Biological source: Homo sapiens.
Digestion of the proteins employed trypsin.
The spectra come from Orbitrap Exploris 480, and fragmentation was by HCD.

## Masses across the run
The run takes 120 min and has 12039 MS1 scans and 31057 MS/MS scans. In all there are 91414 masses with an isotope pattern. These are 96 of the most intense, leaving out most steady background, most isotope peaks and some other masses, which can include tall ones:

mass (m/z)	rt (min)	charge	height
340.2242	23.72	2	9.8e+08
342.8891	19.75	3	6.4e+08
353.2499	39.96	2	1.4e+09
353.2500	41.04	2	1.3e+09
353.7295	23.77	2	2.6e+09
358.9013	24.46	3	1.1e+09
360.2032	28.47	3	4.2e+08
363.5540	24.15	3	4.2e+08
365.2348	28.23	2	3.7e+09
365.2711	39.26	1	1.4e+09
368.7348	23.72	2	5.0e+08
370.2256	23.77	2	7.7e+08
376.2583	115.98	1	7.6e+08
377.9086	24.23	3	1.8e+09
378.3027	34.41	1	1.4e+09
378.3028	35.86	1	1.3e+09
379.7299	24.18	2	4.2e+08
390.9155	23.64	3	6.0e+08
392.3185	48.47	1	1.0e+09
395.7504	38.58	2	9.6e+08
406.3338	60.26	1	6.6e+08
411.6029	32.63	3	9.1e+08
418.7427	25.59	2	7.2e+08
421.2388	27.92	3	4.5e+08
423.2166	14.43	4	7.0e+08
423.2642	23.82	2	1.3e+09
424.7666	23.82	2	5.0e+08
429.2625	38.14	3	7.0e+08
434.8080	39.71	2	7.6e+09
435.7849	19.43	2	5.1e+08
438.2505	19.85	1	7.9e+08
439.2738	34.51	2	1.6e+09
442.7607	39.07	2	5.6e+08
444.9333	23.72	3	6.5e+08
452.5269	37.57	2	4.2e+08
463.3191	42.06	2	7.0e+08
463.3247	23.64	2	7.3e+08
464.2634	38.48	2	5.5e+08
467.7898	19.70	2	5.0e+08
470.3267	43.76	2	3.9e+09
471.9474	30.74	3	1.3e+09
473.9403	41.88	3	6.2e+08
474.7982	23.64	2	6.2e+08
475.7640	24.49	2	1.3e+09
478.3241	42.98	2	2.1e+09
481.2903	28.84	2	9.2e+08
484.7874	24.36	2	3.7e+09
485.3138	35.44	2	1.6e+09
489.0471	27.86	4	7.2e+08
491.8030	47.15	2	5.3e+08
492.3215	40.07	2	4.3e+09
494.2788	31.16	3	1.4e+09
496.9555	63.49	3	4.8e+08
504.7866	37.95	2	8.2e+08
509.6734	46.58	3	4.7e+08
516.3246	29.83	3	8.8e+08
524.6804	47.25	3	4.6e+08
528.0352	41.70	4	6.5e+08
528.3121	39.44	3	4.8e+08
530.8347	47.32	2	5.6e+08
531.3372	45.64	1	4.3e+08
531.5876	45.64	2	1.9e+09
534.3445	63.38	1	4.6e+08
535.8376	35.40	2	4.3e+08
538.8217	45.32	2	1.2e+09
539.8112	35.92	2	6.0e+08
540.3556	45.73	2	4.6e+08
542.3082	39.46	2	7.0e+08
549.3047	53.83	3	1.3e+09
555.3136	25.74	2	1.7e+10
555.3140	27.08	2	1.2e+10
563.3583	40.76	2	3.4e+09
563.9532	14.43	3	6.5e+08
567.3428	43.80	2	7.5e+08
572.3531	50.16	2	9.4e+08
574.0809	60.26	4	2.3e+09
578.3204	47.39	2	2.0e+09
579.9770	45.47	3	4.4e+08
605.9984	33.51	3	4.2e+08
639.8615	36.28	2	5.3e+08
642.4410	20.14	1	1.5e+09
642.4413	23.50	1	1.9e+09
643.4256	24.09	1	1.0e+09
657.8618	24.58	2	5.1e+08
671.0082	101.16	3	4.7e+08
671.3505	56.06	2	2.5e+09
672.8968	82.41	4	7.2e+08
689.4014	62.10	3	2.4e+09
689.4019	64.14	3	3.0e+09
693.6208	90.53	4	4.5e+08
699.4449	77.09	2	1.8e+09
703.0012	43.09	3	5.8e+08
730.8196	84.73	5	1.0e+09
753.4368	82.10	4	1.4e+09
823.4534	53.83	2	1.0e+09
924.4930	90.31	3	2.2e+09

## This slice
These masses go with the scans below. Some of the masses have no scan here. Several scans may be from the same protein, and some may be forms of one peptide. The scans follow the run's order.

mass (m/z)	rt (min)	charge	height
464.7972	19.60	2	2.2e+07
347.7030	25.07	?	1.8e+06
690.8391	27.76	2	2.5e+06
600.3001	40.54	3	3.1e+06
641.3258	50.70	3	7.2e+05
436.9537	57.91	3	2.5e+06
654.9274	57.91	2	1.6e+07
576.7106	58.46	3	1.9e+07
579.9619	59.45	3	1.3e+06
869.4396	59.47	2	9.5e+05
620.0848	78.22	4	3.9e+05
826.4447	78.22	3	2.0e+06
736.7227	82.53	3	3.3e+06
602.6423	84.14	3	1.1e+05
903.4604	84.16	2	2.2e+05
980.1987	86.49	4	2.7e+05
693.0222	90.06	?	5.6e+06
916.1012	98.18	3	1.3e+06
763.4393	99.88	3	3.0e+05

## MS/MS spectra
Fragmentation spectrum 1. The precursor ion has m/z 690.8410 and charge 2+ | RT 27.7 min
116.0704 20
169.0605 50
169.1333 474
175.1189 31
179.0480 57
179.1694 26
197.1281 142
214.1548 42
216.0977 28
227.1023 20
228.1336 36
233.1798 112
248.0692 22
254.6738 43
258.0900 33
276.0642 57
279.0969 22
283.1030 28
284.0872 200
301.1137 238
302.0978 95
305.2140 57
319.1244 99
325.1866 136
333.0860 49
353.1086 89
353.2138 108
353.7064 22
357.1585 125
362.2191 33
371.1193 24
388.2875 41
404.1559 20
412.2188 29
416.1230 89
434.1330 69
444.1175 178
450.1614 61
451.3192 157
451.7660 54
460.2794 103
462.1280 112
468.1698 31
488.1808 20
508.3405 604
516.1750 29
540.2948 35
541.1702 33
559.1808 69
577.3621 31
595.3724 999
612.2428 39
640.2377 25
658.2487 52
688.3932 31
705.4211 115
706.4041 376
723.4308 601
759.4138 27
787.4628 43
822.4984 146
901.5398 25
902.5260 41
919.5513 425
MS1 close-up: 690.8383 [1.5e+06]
Rank 1: EGDC[Carbamidomethyl]PVQSGK[TMTpro], probability 99%
From: Kininogen-1 (KNG1, P01042)
Peak identities: 595.3724 y3; 508.3405 y2; 723.4308 y4; 169.1333 PV-28 internal; 919.5513 y6; 706.4041 y4-17; 284.0872 b3-18; 444.1175 b4-18; 451.3192 y1; 822.4984 y5; 197.1281 PV internal; 325.1866 PVQ internal; 357.1585 C[Carbamidomethyl]PV internal; 705.4211 y4-18; 462.1280 b4; 460.2794 y6^2; 302.0978 b3; 434.1330 a4; 559.1808 b5; 305.2140 whole tag; 276.0642 DC[Carbamidomethyl] internal; 451.7660 y6-17^2; 658.2487 b6; 169.0605 b2-18; 333.0860 GDC[Carbamidomethyl] internal; 902.5260 y6-17; 228.1336 VQ internal; 540.2948 y7^2; 541.1702 b5-18; 258.0900 C[Carbamidomethyl]P internal; 577.3621 y3-18; 412.2188 PVQS internal; 216.0977 QS internal; 640.2377 b6-18; 901.5398 y6-18; 248.0692 DC[Carbamidomethyl]-28 internal

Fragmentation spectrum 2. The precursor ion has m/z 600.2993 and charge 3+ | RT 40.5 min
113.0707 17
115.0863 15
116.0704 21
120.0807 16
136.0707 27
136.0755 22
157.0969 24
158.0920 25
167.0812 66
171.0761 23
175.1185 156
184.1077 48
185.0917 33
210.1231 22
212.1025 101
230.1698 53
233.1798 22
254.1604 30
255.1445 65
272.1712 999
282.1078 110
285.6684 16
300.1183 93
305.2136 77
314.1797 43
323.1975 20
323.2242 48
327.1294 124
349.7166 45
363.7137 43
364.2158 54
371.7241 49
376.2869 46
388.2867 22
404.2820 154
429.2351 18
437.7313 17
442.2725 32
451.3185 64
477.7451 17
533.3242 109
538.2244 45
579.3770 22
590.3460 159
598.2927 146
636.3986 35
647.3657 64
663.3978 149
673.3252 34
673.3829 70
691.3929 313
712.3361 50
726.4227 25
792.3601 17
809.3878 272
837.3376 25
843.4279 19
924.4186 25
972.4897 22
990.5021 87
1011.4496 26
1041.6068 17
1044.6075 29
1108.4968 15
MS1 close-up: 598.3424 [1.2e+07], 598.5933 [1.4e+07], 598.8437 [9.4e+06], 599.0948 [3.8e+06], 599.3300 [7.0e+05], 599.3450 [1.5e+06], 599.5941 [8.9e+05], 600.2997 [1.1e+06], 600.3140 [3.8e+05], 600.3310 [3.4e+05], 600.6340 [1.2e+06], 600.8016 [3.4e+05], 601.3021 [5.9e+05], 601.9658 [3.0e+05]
Rank 1: [TMTpro]-VEGTPSDPNPNDPR, probability 99%
From: Mannose-1-phosphate guanylyltransferase regulatory subunit alpha (GMPPA, Q96IJ6)
Peak identities: 272.1712 y2; 691.3929 b4; 809.3878 y7; 590.3460 b3; 175.1185 y1; 404.2820 b1; 663.3978 a4; 598.2927 y5; 327.1294 DPN internal; 282.1078 PSD-18 internal; 533.3242 b2; 212.1025 PN internal; 300.1183 PSD internal; 990.5021 b7; 305.2136 whole tag; 673.3829 b4-18; 167.0812 PS-18 internal; 255.1445 y2-17; 712.3361 y6; 184.1077 PN-28 internal; 376.2869 a1; 538.2244 PNPND internal; 185.0917 PS internal; 254.1604 y2-18; 1011.4496 y9; 924.4186 y8; 158.0920 y1-17; 157.0969 PS-28 internal; 972.4897 b7-18; 792.3601 y7-17; 1108.4968 y10

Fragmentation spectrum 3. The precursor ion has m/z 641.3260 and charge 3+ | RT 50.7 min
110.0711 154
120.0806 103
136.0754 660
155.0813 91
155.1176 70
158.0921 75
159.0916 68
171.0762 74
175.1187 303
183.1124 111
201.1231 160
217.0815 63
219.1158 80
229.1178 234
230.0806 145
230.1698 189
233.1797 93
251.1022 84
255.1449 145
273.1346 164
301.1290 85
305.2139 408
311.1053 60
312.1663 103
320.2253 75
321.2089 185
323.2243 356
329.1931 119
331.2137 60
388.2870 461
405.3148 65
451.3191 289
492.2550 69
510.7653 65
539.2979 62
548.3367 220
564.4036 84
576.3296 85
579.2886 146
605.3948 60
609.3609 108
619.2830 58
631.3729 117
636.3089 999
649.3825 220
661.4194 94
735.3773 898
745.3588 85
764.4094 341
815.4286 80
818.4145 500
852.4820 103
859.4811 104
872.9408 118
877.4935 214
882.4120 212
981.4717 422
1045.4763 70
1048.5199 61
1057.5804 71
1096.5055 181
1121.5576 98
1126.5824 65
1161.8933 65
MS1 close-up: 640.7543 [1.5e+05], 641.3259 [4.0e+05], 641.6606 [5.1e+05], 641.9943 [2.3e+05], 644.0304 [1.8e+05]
Rank 1: IDK[TMTpro]TDYM[Oxidation]VGSYGPR, probability 99%
From: Rho GDP-dissociation inhibitor 1 (ARHGDIA, P52565)
Peak identities: 636.3089 y6; 735.3773 y7; 136.0754 imm(Y); 818.4145 y8-64; 981.4717 y9-64; 305.2139 whole tag; 764.4094 DK[TMTpro]TD internal; 175.1187 y1; 229.1178 b2; 649.3825 DK[TMTpro]T internal; 548.3367 DK[TMTpro] internal; 877.4935 b5; 882.4120 y8; 1096.5055 y10-64; 201.1231 a2; 579.2886 y5; 255.1449 y2-17; 329.1931 y3; 631.3729 DK[TMTpro]T-18 internal; 859.4811 b5-18; 312.1663 y3-17; 661.4194 b3; 155.0813 GP internal; 251.1022 SY internal; 158.0921 y1-17; 1045.4763 y9; 492.2550 y4; 217.0815 TD internal; 331.2137 b3^2; 311.1053 YM[Oxidation] internal; 619.2830 y6-17

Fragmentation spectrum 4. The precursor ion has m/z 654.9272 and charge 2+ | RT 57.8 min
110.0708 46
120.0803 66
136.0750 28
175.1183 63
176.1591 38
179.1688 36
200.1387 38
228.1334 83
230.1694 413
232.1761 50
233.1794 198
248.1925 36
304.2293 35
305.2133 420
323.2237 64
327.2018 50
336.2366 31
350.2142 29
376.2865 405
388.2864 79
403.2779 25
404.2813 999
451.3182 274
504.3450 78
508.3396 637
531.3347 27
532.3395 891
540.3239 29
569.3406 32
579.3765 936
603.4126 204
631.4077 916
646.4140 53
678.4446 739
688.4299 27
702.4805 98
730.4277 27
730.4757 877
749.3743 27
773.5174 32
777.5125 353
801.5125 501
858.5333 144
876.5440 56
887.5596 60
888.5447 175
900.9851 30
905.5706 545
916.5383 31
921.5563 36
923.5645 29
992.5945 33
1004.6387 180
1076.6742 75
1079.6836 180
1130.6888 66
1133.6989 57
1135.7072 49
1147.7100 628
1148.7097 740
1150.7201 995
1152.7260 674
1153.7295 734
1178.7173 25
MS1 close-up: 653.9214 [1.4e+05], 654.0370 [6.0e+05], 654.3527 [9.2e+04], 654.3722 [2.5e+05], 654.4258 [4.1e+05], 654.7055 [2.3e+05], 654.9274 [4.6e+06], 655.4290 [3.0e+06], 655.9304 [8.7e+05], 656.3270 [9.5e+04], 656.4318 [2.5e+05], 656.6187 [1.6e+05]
Rank 1: [TMTpro]-VQVVAGK[TMTpro], probability 99%
From: Kininogen-1 (KNG1, P01042)
Peak identities: 404.2813 b1; 579.3765 y3; 631.4077 b3; 532.3395 b2; 730.4757 b4; 678.4446 y4; 508.3396 y2; 905.5706 y6; 801.5125 b5; 305.2133 whole tag; 376.2865 a1; 777.5125 y5; 451.3182 y1; 603.4126 a3; 888.5447 y6-17; 858.5333 b6; 702.4805 a4; 228.1334 QV internal; 504.3450 a2; 646.4140 precursor-17^2; 327.2018 QVV internal; 200.1387 QV-28 internal; 773.5174 a5

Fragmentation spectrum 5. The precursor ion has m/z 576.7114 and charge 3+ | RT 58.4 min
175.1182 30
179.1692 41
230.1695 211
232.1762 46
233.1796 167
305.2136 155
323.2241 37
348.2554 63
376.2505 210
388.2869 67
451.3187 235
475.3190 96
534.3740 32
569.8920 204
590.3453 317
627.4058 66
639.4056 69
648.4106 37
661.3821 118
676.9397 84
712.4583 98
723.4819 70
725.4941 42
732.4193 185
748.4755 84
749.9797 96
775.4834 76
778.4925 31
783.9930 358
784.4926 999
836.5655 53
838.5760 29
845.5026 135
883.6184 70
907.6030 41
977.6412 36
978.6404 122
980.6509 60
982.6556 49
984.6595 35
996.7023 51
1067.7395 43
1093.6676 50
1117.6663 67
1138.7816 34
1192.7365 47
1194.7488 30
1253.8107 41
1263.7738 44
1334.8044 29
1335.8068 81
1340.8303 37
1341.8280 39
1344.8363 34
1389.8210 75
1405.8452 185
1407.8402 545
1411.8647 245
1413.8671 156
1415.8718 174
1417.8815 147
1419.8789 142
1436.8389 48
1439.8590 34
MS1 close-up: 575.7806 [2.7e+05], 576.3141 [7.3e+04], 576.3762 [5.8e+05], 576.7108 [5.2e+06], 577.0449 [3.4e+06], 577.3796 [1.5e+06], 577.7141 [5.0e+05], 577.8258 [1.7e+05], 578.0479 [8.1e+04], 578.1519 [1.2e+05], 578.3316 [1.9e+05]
Rank 1: [TMTpro]-AVDAALK[TMTpro]K[TMTpro], probability 99%
From: Kininogen-1 (KNG1, P01042)
Peak identities: 590.3453 b3; 451.3187 y1; 376.2505 b1; 569.8920 y5^2; 732.4193 b5; 305.2136 whole tag; 845.5026 b6; 661.3821 b4; 475.3190 b2; 676.9397 y7^2; 883.6184 y2; 639.4056 b7^2; 627.4058 y6^2; 348.2554 a1; 996.7023 y3; 1067.7395 y4; 1253.8107 y6; 1138.7816 y5; 534.3740 y4^2

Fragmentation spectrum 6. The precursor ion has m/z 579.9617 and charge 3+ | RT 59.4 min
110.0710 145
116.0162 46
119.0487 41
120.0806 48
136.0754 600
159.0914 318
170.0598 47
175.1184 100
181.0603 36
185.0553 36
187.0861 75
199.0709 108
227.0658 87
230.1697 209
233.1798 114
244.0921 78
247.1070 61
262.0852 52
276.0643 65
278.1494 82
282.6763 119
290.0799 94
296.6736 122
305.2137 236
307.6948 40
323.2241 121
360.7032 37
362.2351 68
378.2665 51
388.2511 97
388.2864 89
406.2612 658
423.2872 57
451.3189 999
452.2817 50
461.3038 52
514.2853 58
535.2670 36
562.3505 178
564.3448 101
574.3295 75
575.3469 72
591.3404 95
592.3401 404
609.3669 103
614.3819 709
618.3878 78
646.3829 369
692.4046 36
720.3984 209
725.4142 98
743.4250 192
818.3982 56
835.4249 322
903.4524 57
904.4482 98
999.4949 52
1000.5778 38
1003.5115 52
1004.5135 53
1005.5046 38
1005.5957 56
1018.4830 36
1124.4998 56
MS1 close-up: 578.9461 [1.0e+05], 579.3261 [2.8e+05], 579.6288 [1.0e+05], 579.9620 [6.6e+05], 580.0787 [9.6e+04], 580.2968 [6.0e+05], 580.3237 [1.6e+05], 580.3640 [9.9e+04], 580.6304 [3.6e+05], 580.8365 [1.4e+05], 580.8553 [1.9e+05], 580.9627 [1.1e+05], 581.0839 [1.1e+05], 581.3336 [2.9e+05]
Rank 1: [TMTpro]-TWQDC[Carbamidomethyl]EYK[TMTpro], probability 99%
From: Kininogen-1 (KNG1, P01042)
Peak identities: 451.3189 y1; 614.3819 y2; 406.2612 b1; 136.0754 imm(Y); 592.3401 b2; 835.4249 b4; 159.0914 imm(W); 305.2137 whole tag; 720.3984 b3; 743.4250 y3; 564.3448 a2; 725.4142 y3-18; 290.0799 C[Carbamidomethyl]E internal; 244.0921 QD internal; 574.3295 b2-18; 276.0643 DC[Carbamidomethyl] internal; 903.4524 y4; 818.3982 b4-17; 1124.4998 b6; 262.0852 C[Carbamidomethyl]E-28 internal; 378.2665 a1; 307.6948 y2^2; 1018.4830 y5; 692.4046 a3

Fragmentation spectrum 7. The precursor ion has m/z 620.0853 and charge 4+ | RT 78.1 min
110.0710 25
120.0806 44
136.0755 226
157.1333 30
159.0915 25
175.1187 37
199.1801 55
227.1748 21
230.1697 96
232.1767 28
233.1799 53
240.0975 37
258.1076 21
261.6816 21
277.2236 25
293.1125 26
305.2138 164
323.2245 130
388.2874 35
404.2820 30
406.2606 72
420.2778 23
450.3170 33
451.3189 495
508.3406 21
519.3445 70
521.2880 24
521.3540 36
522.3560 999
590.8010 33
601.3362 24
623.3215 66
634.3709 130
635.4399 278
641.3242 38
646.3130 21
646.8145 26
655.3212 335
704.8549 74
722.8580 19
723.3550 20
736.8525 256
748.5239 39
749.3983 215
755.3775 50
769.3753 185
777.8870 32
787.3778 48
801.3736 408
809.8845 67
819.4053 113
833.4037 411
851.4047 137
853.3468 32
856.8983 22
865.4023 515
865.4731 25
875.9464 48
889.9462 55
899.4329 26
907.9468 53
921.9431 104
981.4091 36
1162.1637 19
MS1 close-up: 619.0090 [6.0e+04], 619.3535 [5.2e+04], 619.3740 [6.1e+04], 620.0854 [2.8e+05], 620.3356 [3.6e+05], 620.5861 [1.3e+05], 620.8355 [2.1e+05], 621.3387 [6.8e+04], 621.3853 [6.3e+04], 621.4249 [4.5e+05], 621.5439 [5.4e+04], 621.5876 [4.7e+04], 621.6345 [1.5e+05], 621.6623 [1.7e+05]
Rank 1: [TMTpro]-TLN[Deamidated]DM[Oxidation]RQEYEQLIAK[TMTpro], probability 99%
From: Keratin, type I cytoskeletal 9 (KRT9, P35527) (or a close relative), a common contaminant
Peak identities: 522.3560 y2; 865.4023 b11^2; 451.3189 y1; 801.3736 b10^2; 655.3212 b8^2; 635.4399 y3; 736.8525 b9^2; 136.0755 imm(Y); 749.3983 b4; 305.2138 whole tag; 634.3709 b3; 921.9431 b12^2; 406.2606 b1; 519.3445 b2; 199.1801 LI-28 internal; 748.5239 y4; 240.0975 QE-18 internal; 590.8010 b7^2; 646.8145 b8-18^2 M+1; 293.1125 EY internal; 261.6816 y2^2; 646.3130 b8-18^2; 258.1076 QE internal; 227.1748 LI internal

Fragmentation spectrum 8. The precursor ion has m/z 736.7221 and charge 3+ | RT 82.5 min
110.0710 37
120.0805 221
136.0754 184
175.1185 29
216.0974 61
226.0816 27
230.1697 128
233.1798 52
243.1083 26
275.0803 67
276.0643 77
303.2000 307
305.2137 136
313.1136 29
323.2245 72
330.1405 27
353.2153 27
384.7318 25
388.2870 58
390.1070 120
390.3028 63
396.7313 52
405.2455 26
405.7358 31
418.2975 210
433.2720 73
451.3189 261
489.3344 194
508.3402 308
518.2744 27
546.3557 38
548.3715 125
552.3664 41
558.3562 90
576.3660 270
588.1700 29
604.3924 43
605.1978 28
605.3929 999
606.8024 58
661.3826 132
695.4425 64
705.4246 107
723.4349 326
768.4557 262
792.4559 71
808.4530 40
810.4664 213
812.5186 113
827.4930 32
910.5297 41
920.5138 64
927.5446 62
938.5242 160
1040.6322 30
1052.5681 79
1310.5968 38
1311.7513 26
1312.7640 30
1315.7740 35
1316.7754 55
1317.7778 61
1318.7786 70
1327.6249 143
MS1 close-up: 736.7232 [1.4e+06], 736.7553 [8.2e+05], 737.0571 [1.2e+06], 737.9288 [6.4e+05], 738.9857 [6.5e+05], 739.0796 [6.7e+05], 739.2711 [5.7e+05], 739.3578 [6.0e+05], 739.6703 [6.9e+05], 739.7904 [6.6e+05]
Rank 1: [TMTpro]-IASFSQNC[Carbamidomethyl]DIYPGK[TMTpro], probability 99%
From: Kininogen-1 (KNG1, P01042)
Peak identities: 605.3929 y3; 723.4349 b4; 508.3402 y2; 303.2000 y3^2; 576.3660 b3; 768.4557 y4; 451.3189 y1; 120.0805 imm(F); 810.4664 b5; 418.2975 b1; 489.3344 b2; 136.0754 imm(Y); 938.5242 b6; 1327.6249 b9; 305.2137 whole tag; 548.3715 a3; 390.1070 NC[Carbamidomethyl]D internal; 705.4246 b4-18; 558.3562 b3-18; 1052.5681 b7; 276.0643 C[Carbamidomethyl]D internal; 792.4559 b5-18; 275.0803 NC[Carbamidomethyl] internal; 920.5138 b6-18; 695.4425 a4; 390.3028 a1; 216.0974 SQ internal; 910.5297 a6; 1310.5968 b9-17; 330.1405 SQN internal; 243.1083 QN internal; 384.7318 y4^2

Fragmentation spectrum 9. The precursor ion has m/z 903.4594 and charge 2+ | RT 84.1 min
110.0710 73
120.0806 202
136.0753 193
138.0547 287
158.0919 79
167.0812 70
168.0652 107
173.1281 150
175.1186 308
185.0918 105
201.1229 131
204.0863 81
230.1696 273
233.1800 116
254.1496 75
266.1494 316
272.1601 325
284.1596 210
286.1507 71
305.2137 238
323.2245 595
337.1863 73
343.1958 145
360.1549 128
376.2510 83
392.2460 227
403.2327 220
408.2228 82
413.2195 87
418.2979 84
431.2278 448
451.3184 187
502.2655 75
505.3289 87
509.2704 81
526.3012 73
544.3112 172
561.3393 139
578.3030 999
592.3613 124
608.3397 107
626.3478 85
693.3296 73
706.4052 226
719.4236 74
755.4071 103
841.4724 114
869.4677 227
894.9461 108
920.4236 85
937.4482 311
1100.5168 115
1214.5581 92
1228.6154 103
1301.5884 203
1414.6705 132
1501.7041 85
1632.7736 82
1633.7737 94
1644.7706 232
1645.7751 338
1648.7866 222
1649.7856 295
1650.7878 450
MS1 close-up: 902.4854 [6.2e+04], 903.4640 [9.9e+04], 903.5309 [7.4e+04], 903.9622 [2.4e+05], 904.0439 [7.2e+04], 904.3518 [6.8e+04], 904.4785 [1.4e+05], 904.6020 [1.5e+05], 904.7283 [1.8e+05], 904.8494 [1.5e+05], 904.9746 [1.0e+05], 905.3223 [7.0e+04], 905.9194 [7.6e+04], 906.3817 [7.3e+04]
Rank 1: [TMTpro]-SLSNYPFDFQGAR, probability 99%
From: Ectonucleoside triphosphate diphosphohydrolase 1 (ENTPD1, P49961)
Peak identities: 578.3030 y5; 937.4482 y8; 175.1186 y1; 305.2137 whole tag; 392.2460 b1; 869.4677 b5; 706.4052 b4; 1301.5884 y11; 120.0806 imm(F); 136.0753 imm(Y); 1414.6705 y12; 360.1549 PFD internal; 592.3613 b3; 1100.5168 y9; 841.4724 a5; 894.9461 precursor-17^2; 1228.6154 b8; 1214.5581 y10; 505.3289 b2; 920.4236 y8-17; 158.0919 y1-17; 693.3296 y6; 286.1507 y3-17

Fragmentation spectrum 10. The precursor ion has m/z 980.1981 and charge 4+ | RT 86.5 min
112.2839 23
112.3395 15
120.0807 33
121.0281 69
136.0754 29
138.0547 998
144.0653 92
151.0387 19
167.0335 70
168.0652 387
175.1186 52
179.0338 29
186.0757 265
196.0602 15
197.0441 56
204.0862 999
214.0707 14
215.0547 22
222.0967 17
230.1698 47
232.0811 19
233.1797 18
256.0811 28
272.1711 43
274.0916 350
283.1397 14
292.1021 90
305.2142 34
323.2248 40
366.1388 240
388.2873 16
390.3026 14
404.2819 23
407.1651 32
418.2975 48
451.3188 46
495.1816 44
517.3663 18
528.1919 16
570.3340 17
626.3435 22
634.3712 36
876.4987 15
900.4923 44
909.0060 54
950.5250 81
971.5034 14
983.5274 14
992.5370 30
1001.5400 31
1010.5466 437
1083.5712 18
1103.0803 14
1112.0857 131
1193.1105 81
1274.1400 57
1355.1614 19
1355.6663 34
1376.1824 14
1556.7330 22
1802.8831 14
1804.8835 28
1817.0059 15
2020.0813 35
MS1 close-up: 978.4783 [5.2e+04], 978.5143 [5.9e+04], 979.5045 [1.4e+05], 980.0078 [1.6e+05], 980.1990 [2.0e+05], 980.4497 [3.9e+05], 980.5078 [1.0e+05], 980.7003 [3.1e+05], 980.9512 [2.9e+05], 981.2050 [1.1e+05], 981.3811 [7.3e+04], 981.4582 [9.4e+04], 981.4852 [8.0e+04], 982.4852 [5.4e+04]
Rank 1: [TMTpro]-ITDIEN[Glycan:HexNAc5Hex4Fuc1NeuAc1]GSLANIPR, probability 90%
From: Asporin (ASPN, Q9BXN1)
Peak identities: 204.0862 HexNAc oxonium; 138.0547 HexNAc fragment oxonium; 1010.5466 Y1^2; 168.0652 HexNAc-2H2O oxonium; 274.0916 NeuAc-H2O oxonium; 186.0757 HexNAc-H2O oxonium; 366.1388 HexHexNAc oxonium; 1112.0857 Y2^2; 144.0653 HexNAc fragment oxonium; 292.1021 NeuAc oxonium; 1193.1105 Y3^2; 1274.1400 Y4^2; 909.0060 Y0^2; 175.1186 y1; 418.2975 b1; 272.1711 y2; 634.3712 b3; 2020.0813 Y1; 305.2142 whole tag; 1355.6663 Y5^2 M+1; 1355.1614 Y5^2; 1083.5712 Y1+Fuc^2; 570.3340 y5; 528.1919 Hex2HexNAc oxonium; 1817.0059 Y0; 876.4987 b5; 390.3026 a1

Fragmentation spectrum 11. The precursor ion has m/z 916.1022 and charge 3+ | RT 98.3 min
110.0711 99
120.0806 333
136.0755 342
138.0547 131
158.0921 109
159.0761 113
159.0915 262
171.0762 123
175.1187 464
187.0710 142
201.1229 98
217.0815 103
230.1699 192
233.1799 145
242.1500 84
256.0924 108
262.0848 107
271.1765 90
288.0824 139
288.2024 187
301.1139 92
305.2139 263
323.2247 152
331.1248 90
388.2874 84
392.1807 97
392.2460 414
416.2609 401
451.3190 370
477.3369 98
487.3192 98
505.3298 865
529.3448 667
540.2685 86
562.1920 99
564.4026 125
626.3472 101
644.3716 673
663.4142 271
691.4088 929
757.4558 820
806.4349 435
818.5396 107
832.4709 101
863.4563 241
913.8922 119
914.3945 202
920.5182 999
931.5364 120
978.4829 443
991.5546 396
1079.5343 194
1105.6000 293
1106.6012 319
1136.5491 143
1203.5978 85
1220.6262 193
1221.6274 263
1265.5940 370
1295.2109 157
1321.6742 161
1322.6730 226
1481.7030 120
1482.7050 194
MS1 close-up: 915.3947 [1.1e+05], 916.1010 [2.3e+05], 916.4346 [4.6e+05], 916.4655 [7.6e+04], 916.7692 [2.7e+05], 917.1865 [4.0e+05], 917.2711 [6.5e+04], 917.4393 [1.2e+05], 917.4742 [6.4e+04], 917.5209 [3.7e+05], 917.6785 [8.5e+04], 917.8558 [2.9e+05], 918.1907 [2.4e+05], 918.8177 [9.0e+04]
Rank 1: [TMTpro]-SLWN[Deamidated]GDTGEC[Carbamidomethyl]TDNAYIDIQLR, probability 99%
From: Kininogen-1 (KNG1, P01042)
Peak identities: 920.5182 y7; 691.4088 b3; 505.3298 b2; 757.4558 y6; 644.3716 y5; 529.3448 y4; 175.1187 y1; 978.4829 b6; 806.4349 b4; 392.2460 b1; 416.2609 y3; 991.5546 y8; 1265.5940 b9; 136.0755 imm(Y); 1106.6012 y9 M+1; 1105.6000 y9; 663.4142 a3; 1221.6274 y10 M+1; 305.2139 whole tag; 159.0915 imm(W); 863.4563 b5; 1322.6730 y11 M+1; 1482.7050 y12 M+1; 1079.5343 b7; 1220.6262 y10; 288.2024 y2; 1321.6742 y11; 1136.5491 b8; 187.0710 GE internal; 288.0824 N[Deamidated]GD internal; 1481.7030 y12; 159.0761 TG internal; 158.0921 y1-17; 262.0848 C[Carbamidomethyl]T internal; 217.0815 DT internal; 477.3369 a2; 487.3192 b2-18; 392.1807 YID internal; 301.1139 DNA internal; 331.1248 TDN internal; 271.1765 y2-17; 1203.5978 y10-17; 242.1500 IQ internal

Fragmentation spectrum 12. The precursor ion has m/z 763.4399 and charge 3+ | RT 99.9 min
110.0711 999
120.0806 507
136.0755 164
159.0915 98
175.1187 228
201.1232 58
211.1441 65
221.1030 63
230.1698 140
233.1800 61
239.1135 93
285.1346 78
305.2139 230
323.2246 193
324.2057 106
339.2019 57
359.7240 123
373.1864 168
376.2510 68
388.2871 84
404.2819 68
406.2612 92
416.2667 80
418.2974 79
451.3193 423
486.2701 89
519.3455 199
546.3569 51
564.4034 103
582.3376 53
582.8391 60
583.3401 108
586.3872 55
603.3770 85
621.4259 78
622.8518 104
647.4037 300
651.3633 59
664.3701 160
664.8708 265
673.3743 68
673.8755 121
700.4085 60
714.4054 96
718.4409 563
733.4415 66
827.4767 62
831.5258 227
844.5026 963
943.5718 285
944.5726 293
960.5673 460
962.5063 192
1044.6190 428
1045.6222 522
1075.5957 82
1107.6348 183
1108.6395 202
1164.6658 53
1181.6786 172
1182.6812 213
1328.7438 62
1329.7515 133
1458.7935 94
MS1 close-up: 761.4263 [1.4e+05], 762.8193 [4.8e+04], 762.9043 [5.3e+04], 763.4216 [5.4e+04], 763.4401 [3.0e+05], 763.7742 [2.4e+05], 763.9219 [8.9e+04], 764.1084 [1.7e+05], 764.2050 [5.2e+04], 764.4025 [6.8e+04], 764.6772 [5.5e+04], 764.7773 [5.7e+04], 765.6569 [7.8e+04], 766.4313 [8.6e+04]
Rank 1: [TMTpro]-TLQALEFHTVPFQLLAR, probability 99%
From: Galectin-3-binding protein (LGALS3BP, Q08380)
Peak identities: 110.0711 imm(H); 844.5026 y7; 718.4409 b4; 1045.6222 y9 M+1; 120.0806 imm(F); 960.5673 b6; 1044.6190 y9; 647.4037 b3; 944.5726 y8 M+1; 943.5718 y8; 664.8708 y11^2; 305.2139 whole tag; 175.1187 y1; 831.5258 b5; 1182.6812 y10 M+1; 1108.6395 b7 M+1; 519.3455 b2; 1107.6348 b7; 1181.6786 y10; 373.1864 PFQ internal; 664.3701 b9-18^2; 622.8518 b8^2; 239.1135 HT internal; 406.2612 b1; 486.2701 PFQL internal; 285.1346 FH internal; 673.3743 b9^2; 221.1030 HT-18 internal; 1328.7438 y11; 827.4767 y7-17; 582.8391 y10-18^2 M+1; 201.1232 TV internal; 582.3376 y10-18^2

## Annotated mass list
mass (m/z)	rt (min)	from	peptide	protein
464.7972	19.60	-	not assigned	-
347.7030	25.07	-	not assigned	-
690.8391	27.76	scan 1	EGDC[Carbamidomethyl]PVQSGK[TMTpro]	KNG1
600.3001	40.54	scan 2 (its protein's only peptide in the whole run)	[TMTpro]-VEGTPSDPNPNDPR	GMPPA (rests on one peptide)
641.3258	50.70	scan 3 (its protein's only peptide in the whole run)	IDK[TMTpro]TDYM[Oxidation]VGSYGPR	ARHGDIA (rests on one peptide)
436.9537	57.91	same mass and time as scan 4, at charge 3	[TMTpro]-VQVVAGK[TMTpro]	KNG1
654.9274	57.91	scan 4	[TMTpro]-VQVVAGK[TMTpro]	KNG1
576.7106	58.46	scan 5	[TMTpro]-AVDAALK[TMTpro]K[TMTpro]	KNG1
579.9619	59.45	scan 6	[TMTpro]-TWQDC[Carbamidomethyl]EYK[TMTpro]	KNG1
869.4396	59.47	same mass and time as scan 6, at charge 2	[TMTpro]-TWQDC[Carbamidomethyl]EYK[TMTpro]	KNG1
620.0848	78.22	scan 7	[TMTpro]-TLN[Deamidated]DM[Oxidation]RQEYEQLIAK[TMTpro]	KRT9 (or a close relative), a contaminant
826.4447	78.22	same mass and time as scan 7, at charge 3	[TMTpro]-TLN[Deamidated]DM[Oxidation]RQEYEQLIAK[TMTpro]	KRT9 (or a close relative), a contaminant
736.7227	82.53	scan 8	[TMTpro]-IASFSQNC[Carbamidomethyl]DIYPGK[TMTpro]	KNG1
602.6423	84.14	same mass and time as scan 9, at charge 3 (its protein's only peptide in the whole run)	[TMTpro]-SLSNYPFDFQGAR	ENTPD1 (rests on one peptide)
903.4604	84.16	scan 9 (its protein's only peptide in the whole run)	[TMTpro]-SLSNYPFDFQGAR	ENTPD1 (rests on one peptide)
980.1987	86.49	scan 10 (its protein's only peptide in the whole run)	[TMTpro]-ITDIEN[Glycan:HexNAc5Hex4Fuc1NeuAc1]GSLANIPR	ASPN (rests on one peptide)
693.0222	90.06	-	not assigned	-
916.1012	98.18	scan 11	[TMTpro]-SLWN[Deamidated]GDTGEC[Carbamidomethyl]TDNAYIDIQLR	KNG1
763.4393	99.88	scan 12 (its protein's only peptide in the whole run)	[TMTpro]-TLQALEFHTVPFQLLAR	LGALS3BP (rests on one peptide)

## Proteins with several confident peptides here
- Scans 1, 4, 5, 6, 8 and 11: 6 peptides of Kininogen-1 (KNG1, P01042). These scans cover residues 36-43, 80-97, 220-254 and 309-315 of its 644 residues.